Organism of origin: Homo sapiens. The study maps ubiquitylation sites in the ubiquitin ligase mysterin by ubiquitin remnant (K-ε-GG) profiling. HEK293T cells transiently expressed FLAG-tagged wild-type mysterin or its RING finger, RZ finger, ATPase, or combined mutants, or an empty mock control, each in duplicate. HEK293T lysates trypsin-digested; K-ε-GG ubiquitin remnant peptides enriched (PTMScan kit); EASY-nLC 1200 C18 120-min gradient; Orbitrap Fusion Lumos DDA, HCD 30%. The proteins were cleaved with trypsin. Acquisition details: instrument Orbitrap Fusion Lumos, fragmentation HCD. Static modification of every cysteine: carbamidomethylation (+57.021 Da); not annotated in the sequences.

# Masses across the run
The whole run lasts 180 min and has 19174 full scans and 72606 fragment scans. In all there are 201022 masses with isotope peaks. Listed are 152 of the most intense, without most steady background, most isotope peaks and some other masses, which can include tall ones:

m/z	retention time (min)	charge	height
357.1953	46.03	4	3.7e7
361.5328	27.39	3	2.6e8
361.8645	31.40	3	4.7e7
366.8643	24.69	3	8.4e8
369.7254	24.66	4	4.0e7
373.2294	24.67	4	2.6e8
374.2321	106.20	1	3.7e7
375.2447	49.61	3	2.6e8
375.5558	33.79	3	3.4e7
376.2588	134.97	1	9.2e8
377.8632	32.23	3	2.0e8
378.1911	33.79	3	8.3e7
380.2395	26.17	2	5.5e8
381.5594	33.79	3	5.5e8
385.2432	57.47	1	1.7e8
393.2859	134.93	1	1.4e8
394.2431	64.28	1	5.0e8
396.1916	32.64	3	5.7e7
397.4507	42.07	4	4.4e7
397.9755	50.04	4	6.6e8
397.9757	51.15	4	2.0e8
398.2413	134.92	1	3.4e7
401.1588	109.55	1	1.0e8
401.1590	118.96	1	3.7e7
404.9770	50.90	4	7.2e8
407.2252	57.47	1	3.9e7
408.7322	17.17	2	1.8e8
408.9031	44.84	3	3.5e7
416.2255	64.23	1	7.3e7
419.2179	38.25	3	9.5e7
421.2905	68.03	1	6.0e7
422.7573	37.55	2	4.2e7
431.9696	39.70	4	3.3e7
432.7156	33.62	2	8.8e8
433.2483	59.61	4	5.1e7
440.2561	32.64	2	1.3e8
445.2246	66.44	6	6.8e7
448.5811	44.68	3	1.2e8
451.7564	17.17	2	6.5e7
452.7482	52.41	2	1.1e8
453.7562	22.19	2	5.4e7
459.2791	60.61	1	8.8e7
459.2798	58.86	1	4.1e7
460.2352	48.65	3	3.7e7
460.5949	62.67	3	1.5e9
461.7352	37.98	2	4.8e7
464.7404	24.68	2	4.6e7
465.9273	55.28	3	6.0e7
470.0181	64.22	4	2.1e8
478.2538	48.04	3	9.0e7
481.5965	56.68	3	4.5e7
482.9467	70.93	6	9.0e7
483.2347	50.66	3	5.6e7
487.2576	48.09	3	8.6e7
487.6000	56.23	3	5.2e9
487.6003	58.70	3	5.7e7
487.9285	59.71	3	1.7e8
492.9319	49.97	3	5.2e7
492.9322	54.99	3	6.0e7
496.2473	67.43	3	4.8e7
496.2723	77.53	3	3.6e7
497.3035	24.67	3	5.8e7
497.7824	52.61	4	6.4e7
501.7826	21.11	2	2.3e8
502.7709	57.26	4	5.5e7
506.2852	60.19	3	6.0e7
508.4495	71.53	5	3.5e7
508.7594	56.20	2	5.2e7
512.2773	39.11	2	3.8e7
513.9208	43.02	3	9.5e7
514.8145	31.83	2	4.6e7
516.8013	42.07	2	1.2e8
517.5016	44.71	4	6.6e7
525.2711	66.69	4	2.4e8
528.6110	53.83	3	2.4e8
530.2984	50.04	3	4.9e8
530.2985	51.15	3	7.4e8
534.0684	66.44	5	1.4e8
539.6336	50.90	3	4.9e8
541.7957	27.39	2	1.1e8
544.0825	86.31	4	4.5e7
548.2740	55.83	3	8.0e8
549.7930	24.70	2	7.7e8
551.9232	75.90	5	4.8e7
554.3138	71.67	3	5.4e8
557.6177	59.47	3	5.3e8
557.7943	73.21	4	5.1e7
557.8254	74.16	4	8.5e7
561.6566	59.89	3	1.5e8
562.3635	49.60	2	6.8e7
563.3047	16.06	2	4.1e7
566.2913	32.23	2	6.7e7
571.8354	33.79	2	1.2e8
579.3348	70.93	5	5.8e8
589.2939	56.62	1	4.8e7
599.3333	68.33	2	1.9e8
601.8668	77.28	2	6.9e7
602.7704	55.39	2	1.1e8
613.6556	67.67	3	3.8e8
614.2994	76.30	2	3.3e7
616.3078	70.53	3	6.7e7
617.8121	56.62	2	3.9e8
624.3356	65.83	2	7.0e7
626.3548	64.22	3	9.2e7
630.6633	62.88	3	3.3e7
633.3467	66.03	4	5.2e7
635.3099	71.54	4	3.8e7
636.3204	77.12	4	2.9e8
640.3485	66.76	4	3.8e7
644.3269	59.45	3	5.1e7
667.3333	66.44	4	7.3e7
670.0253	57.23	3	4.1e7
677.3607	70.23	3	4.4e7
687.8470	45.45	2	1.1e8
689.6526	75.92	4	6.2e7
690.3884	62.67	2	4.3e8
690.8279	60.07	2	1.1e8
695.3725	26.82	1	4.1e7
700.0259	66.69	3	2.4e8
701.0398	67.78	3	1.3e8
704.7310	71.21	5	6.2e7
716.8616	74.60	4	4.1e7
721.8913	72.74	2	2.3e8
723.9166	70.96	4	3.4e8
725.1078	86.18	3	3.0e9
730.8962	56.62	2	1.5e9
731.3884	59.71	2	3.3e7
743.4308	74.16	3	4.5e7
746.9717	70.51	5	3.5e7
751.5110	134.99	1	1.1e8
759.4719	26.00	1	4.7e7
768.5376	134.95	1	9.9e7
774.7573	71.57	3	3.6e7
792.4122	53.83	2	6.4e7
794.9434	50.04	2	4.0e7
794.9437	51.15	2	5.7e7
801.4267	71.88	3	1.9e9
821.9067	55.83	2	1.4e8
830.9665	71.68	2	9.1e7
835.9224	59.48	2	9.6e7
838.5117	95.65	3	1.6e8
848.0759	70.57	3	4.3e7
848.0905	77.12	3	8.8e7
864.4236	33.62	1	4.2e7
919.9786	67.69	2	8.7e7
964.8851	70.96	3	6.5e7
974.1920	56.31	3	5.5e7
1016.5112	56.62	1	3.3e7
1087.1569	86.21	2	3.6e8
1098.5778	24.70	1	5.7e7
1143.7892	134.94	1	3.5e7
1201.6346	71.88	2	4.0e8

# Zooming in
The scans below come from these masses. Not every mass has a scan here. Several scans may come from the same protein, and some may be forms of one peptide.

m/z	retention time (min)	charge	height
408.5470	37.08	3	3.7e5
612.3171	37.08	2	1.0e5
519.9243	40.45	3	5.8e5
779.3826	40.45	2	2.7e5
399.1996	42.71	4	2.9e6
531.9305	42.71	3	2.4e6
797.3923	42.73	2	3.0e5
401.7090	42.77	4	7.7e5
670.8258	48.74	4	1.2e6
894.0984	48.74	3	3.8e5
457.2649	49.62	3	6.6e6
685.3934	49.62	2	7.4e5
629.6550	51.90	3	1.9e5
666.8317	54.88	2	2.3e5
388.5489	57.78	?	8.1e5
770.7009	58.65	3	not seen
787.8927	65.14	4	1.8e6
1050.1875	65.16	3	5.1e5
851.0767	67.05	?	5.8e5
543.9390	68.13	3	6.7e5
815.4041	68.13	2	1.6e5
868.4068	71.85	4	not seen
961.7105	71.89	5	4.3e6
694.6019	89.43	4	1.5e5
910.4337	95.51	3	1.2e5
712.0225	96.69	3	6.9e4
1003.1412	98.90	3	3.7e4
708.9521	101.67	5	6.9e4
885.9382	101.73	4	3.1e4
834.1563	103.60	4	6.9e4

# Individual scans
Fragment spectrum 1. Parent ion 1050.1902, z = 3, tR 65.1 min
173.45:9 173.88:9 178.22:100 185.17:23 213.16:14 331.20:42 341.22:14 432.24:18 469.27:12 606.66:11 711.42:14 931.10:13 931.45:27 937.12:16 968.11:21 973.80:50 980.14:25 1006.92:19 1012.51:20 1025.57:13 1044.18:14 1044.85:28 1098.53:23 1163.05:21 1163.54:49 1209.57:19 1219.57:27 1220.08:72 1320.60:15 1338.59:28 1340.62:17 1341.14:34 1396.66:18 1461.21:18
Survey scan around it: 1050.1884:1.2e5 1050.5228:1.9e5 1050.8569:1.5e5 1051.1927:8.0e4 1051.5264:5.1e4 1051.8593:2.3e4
Sequence: VLQQK[GG]LEAIEDDSVKETDSSSASAATPSK
Estimated confidence: 90%
From: Ubiquitin carboxyl-terminal hydrolase 14 (USP14, P54578)
Matched peaks:
331.20 y3
432.24 y4
1209.57 y13
1338.59 y14
1098.53 y22++
1163.05 y23++
1219.57 y24++
1340.62 y25++
213.16 b2
341.22 b3
469.27 b4
711.42 b5
1320.60 y14-H2O
1012.51 b17-NH3++
185.17 a2
1044.18 prec-H2O+++
1163.54 y23++ 13C
1220.08 y24++ 13C

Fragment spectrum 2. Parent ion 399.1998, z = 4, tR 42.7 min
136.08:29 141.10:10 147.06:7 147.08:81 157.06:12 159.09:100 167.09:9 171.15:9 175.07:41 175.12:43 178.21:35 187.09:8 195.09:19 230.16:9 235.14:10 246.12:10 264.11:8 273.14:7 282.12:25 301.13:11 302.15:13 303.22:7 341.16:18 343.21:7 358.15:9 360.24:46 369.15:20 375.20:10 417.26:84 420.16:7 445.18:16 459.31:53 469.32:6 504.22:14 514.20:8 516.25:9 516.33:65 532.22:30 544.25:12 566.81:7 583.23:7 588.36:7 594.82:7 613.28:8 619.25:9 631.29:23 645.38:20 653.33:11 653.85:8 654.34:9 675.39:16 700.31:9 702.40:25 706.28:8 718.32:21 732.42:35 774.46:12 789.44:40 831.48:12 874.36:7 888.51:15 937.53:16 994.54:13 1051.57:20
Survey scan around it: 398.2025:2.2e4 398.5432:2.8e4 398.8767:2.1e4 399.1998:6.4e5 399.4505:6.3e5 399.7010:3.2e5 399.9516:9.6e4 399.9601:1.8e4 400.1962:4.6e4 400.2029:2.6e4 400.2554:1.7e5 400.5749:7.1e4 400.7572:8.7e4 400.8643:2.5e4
Sequence: SSSSGHYVSWVK[GG]R
Estimated confidence: 99%
From: Ubiquitin carboxyl-terminal hydrolase 14 (USP14, P54578)
Matched peaks:
175.12 y1
417.26 y2
516.33 y3
702.40 y4
789.44 y5
888.51 y6
1051.57 y7
594.82 y8++
175.07 b2
706.28 b7
157.06 b2-H2O
874.36 b9-H2O
147.08 a2
167.09 internal-GH-CO
195.09 internal-GH
264.11 internal-SGH-H2O
273.14 internal-HY-CO
282.12 internal-SGH
301.13 internal-HY
358.15 internal-GHY
369.15 internal-SSGH
445.18 internal-SGHY
136.08 imm(Y)
159.09 imm(W)

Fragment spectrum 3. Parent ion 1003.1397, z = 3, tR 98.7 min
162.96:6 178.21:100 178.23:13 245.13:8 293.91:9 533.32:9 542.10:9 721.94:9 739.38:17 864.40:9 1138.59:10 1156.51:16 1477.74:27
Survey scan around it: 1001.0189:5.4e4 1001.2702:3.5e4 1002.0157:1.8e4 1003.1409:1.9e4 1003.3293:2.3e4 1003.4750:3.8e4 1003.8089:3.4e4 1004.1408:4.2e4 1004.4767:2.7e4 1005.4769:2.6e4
Sequence: FPLMLDM[Oxidation]YELCTPELQEK[GG]MVSFR
Estimated confidence: 30%
Alternatives: FPLM[Oxidation]LDMYELCTPELQEK[GG]MVSFR (30%); other (40%)
From: Ubiquitin carboxyl-terminal hydrolase 14 (USP14, P54578), if the peptide is right
Matched peaks (first sequence):
1477.74 y11
739.38 y11++
245.13 b2
864.40 b7
1156.51 b9

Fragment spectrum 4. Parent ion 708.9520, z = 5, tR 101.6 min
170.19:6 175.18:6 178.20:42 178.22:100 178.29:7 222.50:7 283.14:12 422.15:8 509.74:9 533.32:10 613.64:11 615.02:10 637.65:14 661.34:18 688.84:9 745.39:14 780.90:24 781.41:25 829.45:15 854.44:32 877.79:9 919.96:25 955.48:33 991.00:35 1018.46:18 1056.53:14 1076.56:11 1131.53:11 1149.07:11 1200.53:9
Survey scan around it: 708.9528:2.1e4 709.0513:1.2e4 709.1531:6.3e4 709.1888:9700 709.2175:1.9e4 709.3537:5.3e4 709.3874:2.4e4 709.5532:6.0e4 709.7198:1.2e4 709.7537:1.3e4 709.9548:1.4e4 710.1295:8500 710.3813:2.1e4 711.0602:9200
Sequence: ATSNICTAQALLANMAAMFAIYHGSHGLEHIAR
Estimated confidence: 90%
From: Glycine dehydrogenase (decarboxylating), mitochondrial (GLDC, P23378)
Matched peaks:
1076.56 y10
688.84 y12++
745.39 y13++
780.90 y14++
854.44 y15++
919.96 y16++
613.64 y16+++
955.48 y17++
991.00 y18++
1056.53 y19++
1149.07 y21++
1018.46 b10
1131.53 b11
781.41 y14++ 13C

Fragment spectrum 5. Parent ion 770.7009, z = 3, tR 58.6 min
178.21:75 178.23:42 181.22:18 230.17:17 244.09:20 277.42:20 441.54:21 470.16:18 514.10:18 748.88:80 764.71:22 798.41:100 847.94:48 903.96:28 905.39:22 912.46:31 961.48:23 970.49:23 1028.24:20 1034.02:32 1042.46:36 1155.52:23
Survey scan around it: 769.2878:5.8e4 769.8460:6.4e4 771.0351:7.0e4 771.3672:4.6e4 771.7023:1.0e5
Sequence: ENEDQVVK[GG]VLHDAQQQCR
Estimated confidence: 90%
From: 2-hydroxyacyl-CoA lyase 2 (ILVBL, A1L0T0)
Matched peaks:
905.39 y7
1042.46 y8
1155.52 y9
748.88 y11++
798.41 y12++
847.94 y13++
1034.02 y16++
244.09 b2
470.16 b4-H2O
764.71 prec-H2O+++

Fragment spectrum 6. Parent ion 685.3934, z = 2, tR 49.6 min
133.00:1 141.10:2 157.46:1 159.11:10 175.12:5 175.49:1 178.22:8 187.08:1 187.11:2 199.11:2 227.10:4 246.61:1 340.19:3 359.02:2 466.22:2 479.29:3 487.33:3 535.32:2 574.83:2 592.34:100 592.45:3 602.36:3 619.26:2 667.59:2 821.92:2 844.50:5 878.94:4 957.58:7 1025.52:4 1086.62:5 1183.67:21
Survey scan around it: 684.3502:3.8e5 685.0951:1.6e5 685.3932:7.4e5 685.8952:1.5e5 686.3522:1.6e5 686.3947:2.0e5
Sequence: SVPELK[GG]DALKR
Estimated confidence: 99%
From: Ubiquitin carboxyl-terminal hydrolase 14 (USP14, P54578)
Matched peaks:
175.12 y1
487.33 y4
602.36 y5
844.50 y6
957.58 y7
479.29 y7++
1086.62 y8
1183.67 y9
592.34 y9++
187.11 b2
159.11 a2
199.11 internal-PE-CO
227.10 internal-PE

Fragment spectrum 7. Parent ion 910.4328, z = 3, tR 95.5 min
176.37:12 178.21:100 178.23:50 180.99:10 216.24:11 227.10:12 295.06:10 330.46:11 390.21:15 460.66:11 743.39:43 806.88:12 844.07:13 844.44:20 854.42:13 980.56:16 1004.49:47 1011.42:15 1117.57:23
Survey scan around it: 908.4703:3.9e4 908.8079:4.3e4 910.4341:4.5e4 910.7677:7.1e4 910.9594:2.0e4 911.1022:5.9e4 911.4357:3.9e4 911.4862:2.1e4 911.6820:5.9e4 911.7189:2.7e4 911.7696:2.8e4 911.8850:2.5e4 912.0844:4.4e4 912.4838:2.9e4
Sequence: DVK[GG]FPLM[Oxidation]LDMYELCTPELQEK
Estimated confidence: 30%
Alternatives: DVK[GG]FPLMLDM[Oxidation]YELCTPELQEK (30%); other (40%)
From: Ubiquitin carboxyl-terminal hydrolase 14 (USP14, P54578), if the peptide is right
Matched peaks (first sequence):
743.39 y6
844.44 y7
1117.57 y9
806.88 b12++
854.42 b13-H2O++

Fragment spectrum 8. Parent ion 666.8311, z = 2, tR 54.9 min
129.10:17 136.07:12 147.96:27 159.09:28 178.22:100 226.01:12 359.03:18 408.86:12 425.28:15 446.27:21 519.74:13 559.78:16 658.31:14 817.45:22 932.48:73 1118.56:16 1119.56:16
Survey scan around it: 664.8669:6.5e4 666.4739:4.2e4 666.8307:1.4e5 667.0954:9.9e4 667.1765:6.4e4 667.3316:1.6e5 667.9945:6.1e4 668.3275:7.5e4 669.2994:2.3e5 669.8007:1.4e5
Sequence: [Acetyl]-ATWDEK[GG]AVTR
Estimated confidence: 90%
From: Voltage-gated hydrogen channel 1 (HVCN1, Q96D96)
Matched peaks:
446.27 y4
817.45 y6
932.48 y7
1118.56 y8
559.78 y8++
159.09 imm(W)
1119.56 y8 13C

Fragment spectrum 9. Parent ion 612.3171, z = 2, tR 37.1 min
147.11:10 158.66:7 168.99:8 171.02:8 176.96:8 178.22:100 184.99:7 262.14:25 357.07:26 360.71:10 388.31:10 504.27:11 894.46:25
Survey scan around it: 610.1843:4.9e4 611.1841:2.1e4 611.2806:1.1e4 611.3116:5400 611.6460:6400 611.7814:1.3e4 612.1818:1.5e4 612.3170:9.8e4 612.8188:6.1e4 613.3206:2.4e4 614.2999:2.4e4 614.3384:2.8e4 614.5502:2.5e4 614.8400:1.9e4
Sequence: SK[GG]FKDLEDK
Estimated confidence: 95%
From: Ubiquitin carboxyl-terminal hydrolase 14 (USP14, P54578)
Matched peaks:
147.11 y1
262.14 y2
504.27 y4
894.46 y7

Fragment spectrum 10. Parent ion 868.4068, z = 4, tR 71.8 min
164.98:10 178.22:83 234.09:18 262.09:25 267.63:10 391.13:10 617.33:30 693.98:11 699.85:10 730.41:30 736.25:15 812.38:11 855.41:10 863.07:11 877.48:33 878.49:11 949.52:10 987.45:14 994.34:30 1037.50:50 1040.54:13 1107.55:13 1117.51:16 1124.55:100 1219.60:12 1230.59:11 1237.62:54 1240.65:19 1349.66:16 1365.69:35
Sequence: CTESEEEEVTKGK[GG]ENQLQLSCFINQEVK
Estimated confidence: 45%
Alternatives: CTESEEEEVTK[GG]GKENQLQLSCFINQEVK (40%)
From: Ubiquitin carboxyl-terminal hydrolase 14 (USP14, P54578)
Matched peaks (first sequence):
617.33 y5
730.41 y6
877.48 y7
1037.50 y8
1124.55 y9
1237.62 y10
1365.69 y11
262.09 b2
391.13 b3
736.25 b6
994.34 b8
1117.51 b18++
1219.60 y10-H2O
234.09 a2

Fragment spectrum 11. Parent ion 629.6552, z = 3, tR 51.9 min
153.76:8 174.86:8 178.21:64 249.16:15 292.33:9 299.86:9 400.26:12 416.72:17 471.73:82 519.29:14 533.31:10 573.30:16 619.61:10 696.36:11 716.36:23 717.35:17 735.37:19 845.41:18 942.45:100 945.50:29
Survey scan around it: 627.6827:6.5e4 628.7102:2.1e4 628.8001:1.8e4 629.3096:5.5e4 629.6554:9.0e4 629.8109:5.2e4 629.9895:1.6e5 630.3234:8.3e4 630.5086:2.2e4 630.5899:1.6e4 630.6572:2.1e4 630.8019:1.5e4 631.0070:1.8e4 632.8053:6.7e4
Sequence: YLK[GG]SEPIPESNDGPVK
Estimated confidence: 90%
From: Protein disulfide-isomerase A3 (PDIA3, P30101)
Matched peaks:
400.26 y4
716.36 y7
845.41 y8
942.45 y9
471.73 y9++
519.29 b3
735.37 b5
416.72 b6++
945.50 b7
717.35 b5-H2O
249.16 a2

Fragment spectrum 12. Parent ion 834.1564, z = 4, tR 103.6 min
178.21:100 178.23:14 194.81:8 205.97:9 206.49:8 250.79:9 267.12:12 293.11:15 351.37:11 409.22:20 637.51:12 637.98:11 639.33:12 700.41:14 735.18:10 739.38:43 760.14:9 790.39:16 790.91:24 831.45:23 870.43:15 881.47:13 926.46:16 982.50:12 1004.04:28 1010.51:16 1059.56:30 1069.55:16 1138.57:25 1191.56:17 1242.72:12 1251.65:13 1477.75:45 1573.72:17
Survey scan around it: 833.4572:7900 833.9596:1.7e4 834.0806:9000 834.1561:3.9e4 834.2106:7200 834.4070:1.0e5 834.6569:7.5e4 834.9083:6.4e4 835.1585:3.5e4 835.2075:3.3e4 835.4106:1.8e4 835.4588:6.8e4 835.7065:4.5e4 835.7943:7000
Sequence: DVKFPLMLDMYELCTPELQEK[GG]MVSFR
Estimated confidence: 90%
From: Ubiquitin carboxyl-terminal hydrolase 14 (USP14, P54578)
Matched peaks:
409.22 y3
639.33 y5
881.47 y6
1010.51 y7
1138.57 y8
1251.65 y9
1477.75 y11
739.38 y11++
926.46 y14++
700.41 b6
831.45 b7
1059.56 b9
293.11 internal-YE

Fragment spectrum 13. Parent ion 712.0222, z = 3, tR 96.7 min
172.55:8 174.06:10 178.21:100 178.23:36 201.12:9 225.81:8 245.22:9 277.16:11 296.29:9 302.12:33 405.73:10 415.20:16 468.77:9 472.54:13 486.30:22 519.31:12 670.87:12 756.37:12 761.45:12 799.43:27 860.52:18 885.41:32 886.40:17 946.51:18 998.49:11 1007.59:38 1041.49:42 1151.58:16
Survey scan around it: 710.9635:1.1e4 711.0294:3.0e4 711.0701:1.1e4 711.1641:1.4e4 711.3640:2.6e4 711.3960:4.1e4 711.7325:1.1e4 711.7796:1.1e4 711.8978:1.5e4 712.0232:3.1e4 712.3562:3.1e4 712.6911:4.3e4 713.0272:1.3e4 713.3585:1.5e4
Sequence: K[GG]SLIDQFFGVEFETTMK
Estimated confidence: 90%
From: Ubiquitin carboxyl-terminal hydrolase 14 (USP14, P54578)
Matched peaks:
756.37 y6
885.41 y7
1041.49 y9
799.43 b6
946.51 b7

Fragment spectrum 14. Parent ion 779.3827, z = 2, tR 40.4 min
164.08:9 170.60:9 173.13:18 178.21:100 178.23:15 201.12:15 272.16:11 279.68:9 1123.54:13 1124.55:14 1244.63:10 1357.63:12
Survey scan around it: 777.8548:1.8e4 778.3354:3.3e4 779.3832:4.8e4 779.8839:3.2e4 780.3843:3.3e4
Sequence: TVAYTEQK[GG]MTSGK
Estimated confidence: 85%
Alternatives: TVAYTEQKMTSGK[GG] (5%)
From: Protein disulfide-isomerase A3 (PDIA3, P30101)
Matched peaks (first sequence):
1123.54 y9
1357.63 y11
201.12 b2
272.16 b3
173.13 a2
1124.55 y9 13C

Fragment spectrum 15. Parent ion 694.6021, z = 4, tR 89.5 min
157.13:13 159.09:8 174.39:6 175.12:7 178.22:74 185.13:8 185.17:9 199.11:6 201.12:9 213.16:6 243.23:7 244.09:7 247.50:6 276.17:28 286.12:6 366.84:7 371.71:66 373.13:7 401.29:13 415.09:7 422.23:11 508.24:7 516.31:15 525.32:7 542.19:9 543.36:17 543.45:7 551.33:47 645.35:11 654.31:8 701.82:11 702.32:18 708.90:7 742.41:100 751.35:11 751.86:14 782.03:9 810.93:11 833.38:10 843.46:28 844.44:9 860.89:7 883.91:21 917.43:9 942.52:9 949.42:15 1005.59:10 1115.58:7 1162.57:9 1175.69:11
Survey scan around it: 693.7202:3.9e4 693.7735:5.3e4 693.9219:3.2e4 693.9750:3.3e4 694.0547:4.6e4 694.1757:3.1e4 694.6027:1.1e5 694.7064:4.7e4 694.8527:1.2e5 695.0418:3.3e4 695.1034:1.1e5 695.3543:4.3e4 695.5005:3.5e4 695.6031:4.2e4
Sequence: QDEWIKFDDDK[GG]VSIVTPEDILR
Estimated confidence: 60%
Alternatives: QDEWIK[GG]FDDDKVSIVTPEDILR (30%)
From: Ubiquitin carboxyl-terminal hydrolase 14 (USP14, P54578)
Matched peaks (first sequence):
175.12 y1
401.29 y3
516.31 y4
645.35 y5
742.41 y6
371.71 y6++
843.46 y7
422.23 y7++
942.52 y8
244.09 b2
373.13 b3
860.89 b13++
917.43 b14++
542.19 b4-NH3
185.17 internal-IV-CO
199.11 internal-TP
201.12 internal-SI
213.16 internal-IV
276.17 internal-KF
159.09 imm(W)

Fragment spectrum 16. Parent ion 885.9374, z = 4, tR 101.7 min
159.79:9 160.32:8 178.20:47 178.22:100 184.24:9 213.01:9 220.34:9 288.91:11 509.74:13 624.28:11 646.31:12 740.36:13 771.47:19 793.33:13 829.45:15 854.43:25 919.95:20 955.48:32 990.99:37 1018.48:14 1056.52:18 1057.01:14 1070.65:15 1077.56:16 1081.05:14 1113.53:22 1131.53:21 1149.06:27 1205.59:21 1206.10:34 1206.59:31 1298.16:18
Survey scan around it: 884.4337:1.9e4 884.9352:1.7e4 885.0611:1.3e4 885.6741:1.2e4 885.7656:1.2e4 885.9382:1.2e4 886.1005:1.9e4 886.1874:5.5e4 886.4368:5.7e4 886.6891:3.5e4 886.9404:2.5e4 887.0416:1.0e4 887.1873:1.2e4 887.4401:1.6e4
The same neutral mass as scan 4, in a different charge state and at about the same time. The peaks in common include that scan's b10, b11, y15++, y16++, y17++, y18++, y19++ and y21++.
Sequence: ATSNICTAQALLANMAAMFAIYHGSHGLEHIAR
Estimated confidence: 90%
From: Glycine dehydrogenase (decarboxylating), mitochondrial (GLDC, P23378)
Matched peaks:
854.43 y15++
919.95 y16++
955.48 y17++
990.99 y18++
1056.52 y19++
1113.53 y20++
1149.06 y21++
1205.59 y22++
1018.48 b10
1131.53 b11

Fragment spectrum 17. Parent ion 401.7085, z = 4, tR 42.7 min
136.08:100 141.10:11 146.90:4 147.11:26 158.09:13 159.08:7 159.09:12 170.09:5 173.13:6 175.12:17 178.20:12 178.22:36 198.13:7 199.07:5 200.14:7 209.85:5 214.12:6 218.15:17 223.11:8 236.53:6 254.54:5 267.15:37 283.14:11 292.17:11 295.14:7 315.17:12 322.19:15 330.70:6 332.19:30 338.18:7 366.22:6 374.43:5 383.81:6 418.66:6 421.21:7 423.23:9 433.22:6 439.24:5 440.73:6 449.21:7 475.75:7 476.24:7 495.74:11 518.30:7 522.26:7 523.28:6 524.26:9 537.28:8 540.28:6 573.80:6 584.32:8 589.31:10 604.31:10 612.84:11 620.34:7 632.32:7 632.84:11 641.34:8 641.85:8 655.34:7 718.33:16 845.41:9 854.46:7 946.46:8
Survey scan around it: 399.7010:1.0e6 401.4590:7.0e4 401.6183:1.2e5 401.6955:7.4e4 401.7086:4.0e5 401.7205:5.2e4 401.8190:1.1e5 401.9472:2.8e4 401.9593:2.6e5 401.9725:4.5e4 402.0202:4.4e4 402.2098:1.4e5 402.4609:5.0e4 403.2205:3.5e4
Sequence: FFYKEK[GG]ESVNAK
Estimated confidence: 50%
Alternatives: FFYK[GG]EKESVNAK (50%)
From: Ubiquitin carboxyl-terminal hydrolase 14 (USP14, P54578)
Matched peaks (first sequence):
147.11 y1
218.15 y2
332.19 y3
518.30 y5
573.80 y9++
655.34 y10++
295.14 b2
200.14 y2-H2O
315.17 y3-NH3
267.15 a2
439.24 internal-FYK
136.08 imm(Y)

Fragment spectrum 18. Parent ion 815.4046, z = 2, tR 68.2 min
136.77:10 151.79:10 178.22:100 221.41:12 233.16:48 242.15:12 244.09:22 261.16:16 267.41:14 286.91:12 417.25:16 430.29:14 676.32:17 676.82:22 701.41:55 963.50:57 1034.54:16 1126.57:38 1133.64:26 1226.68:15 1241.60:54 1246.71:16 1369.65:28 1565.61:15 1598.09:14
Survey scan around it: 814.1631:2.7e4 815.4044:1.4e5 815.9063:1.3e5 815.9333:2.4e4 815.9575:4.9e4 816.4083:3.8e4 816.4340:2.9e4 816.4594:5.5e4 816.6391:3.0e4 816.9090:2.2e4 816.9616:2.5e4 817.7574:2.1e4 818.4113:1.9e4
Sequence: FLQDYFDGNLK[GG]R
Estimated confidence: 99%
From: Protein disulfide-isomerase A3 (PDIA3, P30101)
Matched peaks:
417.25 y2
701.41 y5
963.50 y7
1126.57 y8
1241.60 y9
1369.65 y10
261.16 b2
676.32 y10-H2O++
676.82 y10-NH3++
233.16 a2
242.15 internal-LQ
244.09 internal-QD

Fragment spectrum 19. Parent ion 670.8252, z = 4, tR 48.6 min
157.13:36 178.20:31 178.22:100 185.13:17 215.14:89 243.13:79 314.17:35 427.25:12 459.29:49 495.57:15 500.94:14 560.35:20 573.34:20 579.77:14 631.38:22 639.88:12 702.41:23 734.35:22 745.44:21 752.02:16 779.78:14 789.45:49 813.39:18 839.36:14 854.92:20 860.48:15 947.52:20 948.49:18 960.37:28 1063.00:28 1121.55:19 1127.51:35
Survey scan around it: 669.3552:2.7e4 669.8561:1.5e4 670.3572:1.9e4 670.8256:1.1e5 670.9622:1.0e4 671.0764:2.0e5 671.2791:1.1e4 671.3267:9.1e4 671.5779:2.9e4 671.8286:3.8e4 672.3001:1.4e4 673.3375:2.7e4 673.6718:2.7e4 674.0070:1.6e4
Sequence: LEAIEDDSVK[GG]ETDSSSASAATPSKK
Estimated confidence: 99%
From: Ubiquitin carboxyl-terminal hydrolase 14 (USP14, P54578)
Matched peaks:
459.29 y4
560.35 y5
631.38 y6
702.41 y7
789.45 y8
860.48 y9
947.52 y10
854.92 y16++
1063.00 y20++
1127.51 y21++
752.02 y21+++
813.39 y23+++
243.13 b2
314.17 b3
427.25 b4
215.14 a2
157.13 internal-AI-CO
185.13 internal-AI

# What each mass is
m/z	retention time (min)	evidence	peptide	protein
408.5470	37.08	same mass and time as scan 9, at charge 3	SK[GG]FKDLEDK	USP14
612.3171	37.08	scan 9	SK[GG]FKDLEDK	USP14
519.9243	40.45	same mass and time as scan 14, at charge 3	TVAYTEQK[GG]MTSGK (site uncertain)	PDIA3
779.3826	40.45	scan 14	TVAYTEQK[GG]MTSGK (site uncertain)	PDIA3
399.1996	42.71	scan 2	SSSSGHYVSWVK[GG]R	USP14
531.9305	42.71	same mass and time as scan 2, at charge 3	SSSSGHYVSWVK[GG]R	USP14
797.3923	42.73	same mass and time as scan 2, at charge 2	SSSSGHYVSWVK[GG]R	USP14
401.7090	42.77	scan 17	FFYKEK[GG]ESVNAK (site uncertain)	USP14
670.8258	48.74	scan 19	LEAIEDDSVK[GG]ETDSSSASAATPSKK	USP14
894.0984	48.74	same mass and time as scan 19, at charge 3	LEAIEDDSVK[GG]ETDSSSASAATPSKK	USP14
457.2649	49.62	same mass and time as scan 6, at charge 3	SVPELK[GG]DALKR	USP14
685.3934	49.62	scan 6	SVPELK[GG]DALKR	USP14
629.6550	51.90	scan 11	YLK[GG]SEPIPESNDGPVK	PDIA3
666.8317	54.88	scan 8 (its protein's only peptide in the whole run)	[Acetyl]-ATWDEK[GG]AVTR	HVCN1 (rests on one peptide)
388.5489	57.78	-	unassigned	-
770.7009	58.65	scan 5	ENEDQVVK[GG]VLHDAQQQCR	ILVBL
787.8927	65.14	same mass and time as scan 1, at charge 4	VLQQK[GG]LEAIEDDSVKETDSSSASAATPSK	USP14
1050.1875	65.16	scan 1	VLQQK[GG]LEAIEDDSVKETDSSSASAATPSK	USP14
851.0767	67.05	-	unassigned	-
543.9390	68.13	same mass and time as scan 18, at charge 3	FLQDYFDGNLK[GG]R	PDIA3
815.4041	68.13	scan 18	FLQDYFDGNLK[GG]R	PDIA3
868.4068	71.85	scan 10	CTESEEEEVTKGK[GG]ENQLQLSCFINQEVK (site uncertain)	USP14
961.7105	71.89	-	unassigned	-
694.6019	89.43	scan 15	QDEWIKFDDDK[GG]VSIVTPEDILR (site uncertain)	USP14
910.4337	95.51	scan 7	DVK[GG]FPLM[Oxidation]LDMYELCTPELQEK (only a guess)	USP14, if the peptide is right
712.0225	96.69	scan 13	K[GG]SLIDQFFGVEFETTMK	USP14
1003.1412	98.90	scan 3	FPLMLDM[Oxidation]YELCTPELQEK[GG]MVSFR (only a guess)	USP14, if the peptide is right
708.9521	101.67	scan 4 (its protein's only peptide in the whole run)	ATSNICTAQALLANMAAMFAIYHGSHGLEHIAR	GLDC (rests on one peptide)
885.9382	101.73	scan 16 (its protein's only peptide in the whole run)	ATSNICTAQALLANMAAMFAIYHGSHGLEHIAR	GLDC (rests on one peptide)
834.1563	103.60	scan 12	DVKFPLMLDMYELCTPELQEK[GG]MVSFR	USP14

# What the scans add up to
- Scans 1, 2, 6, 9, 10, 12, 13, 15, 17 and 19: 10 peptides of Ubiquitin carboxyl-terminal hydrolase 14 (USP14, P54578). These scans cover residues 125-135, 210-284, 331-342, 346-380, 430-442 and 444-465 of its 494 residues. Scans 3 and 7 may belong here too.
- Scans 11, 14 and 18: 3 peptides of Protein disulfide-isomerase A3 (PDIA3, P30101). These scans cover residues 219-231 and 352-379 of its 505 residues.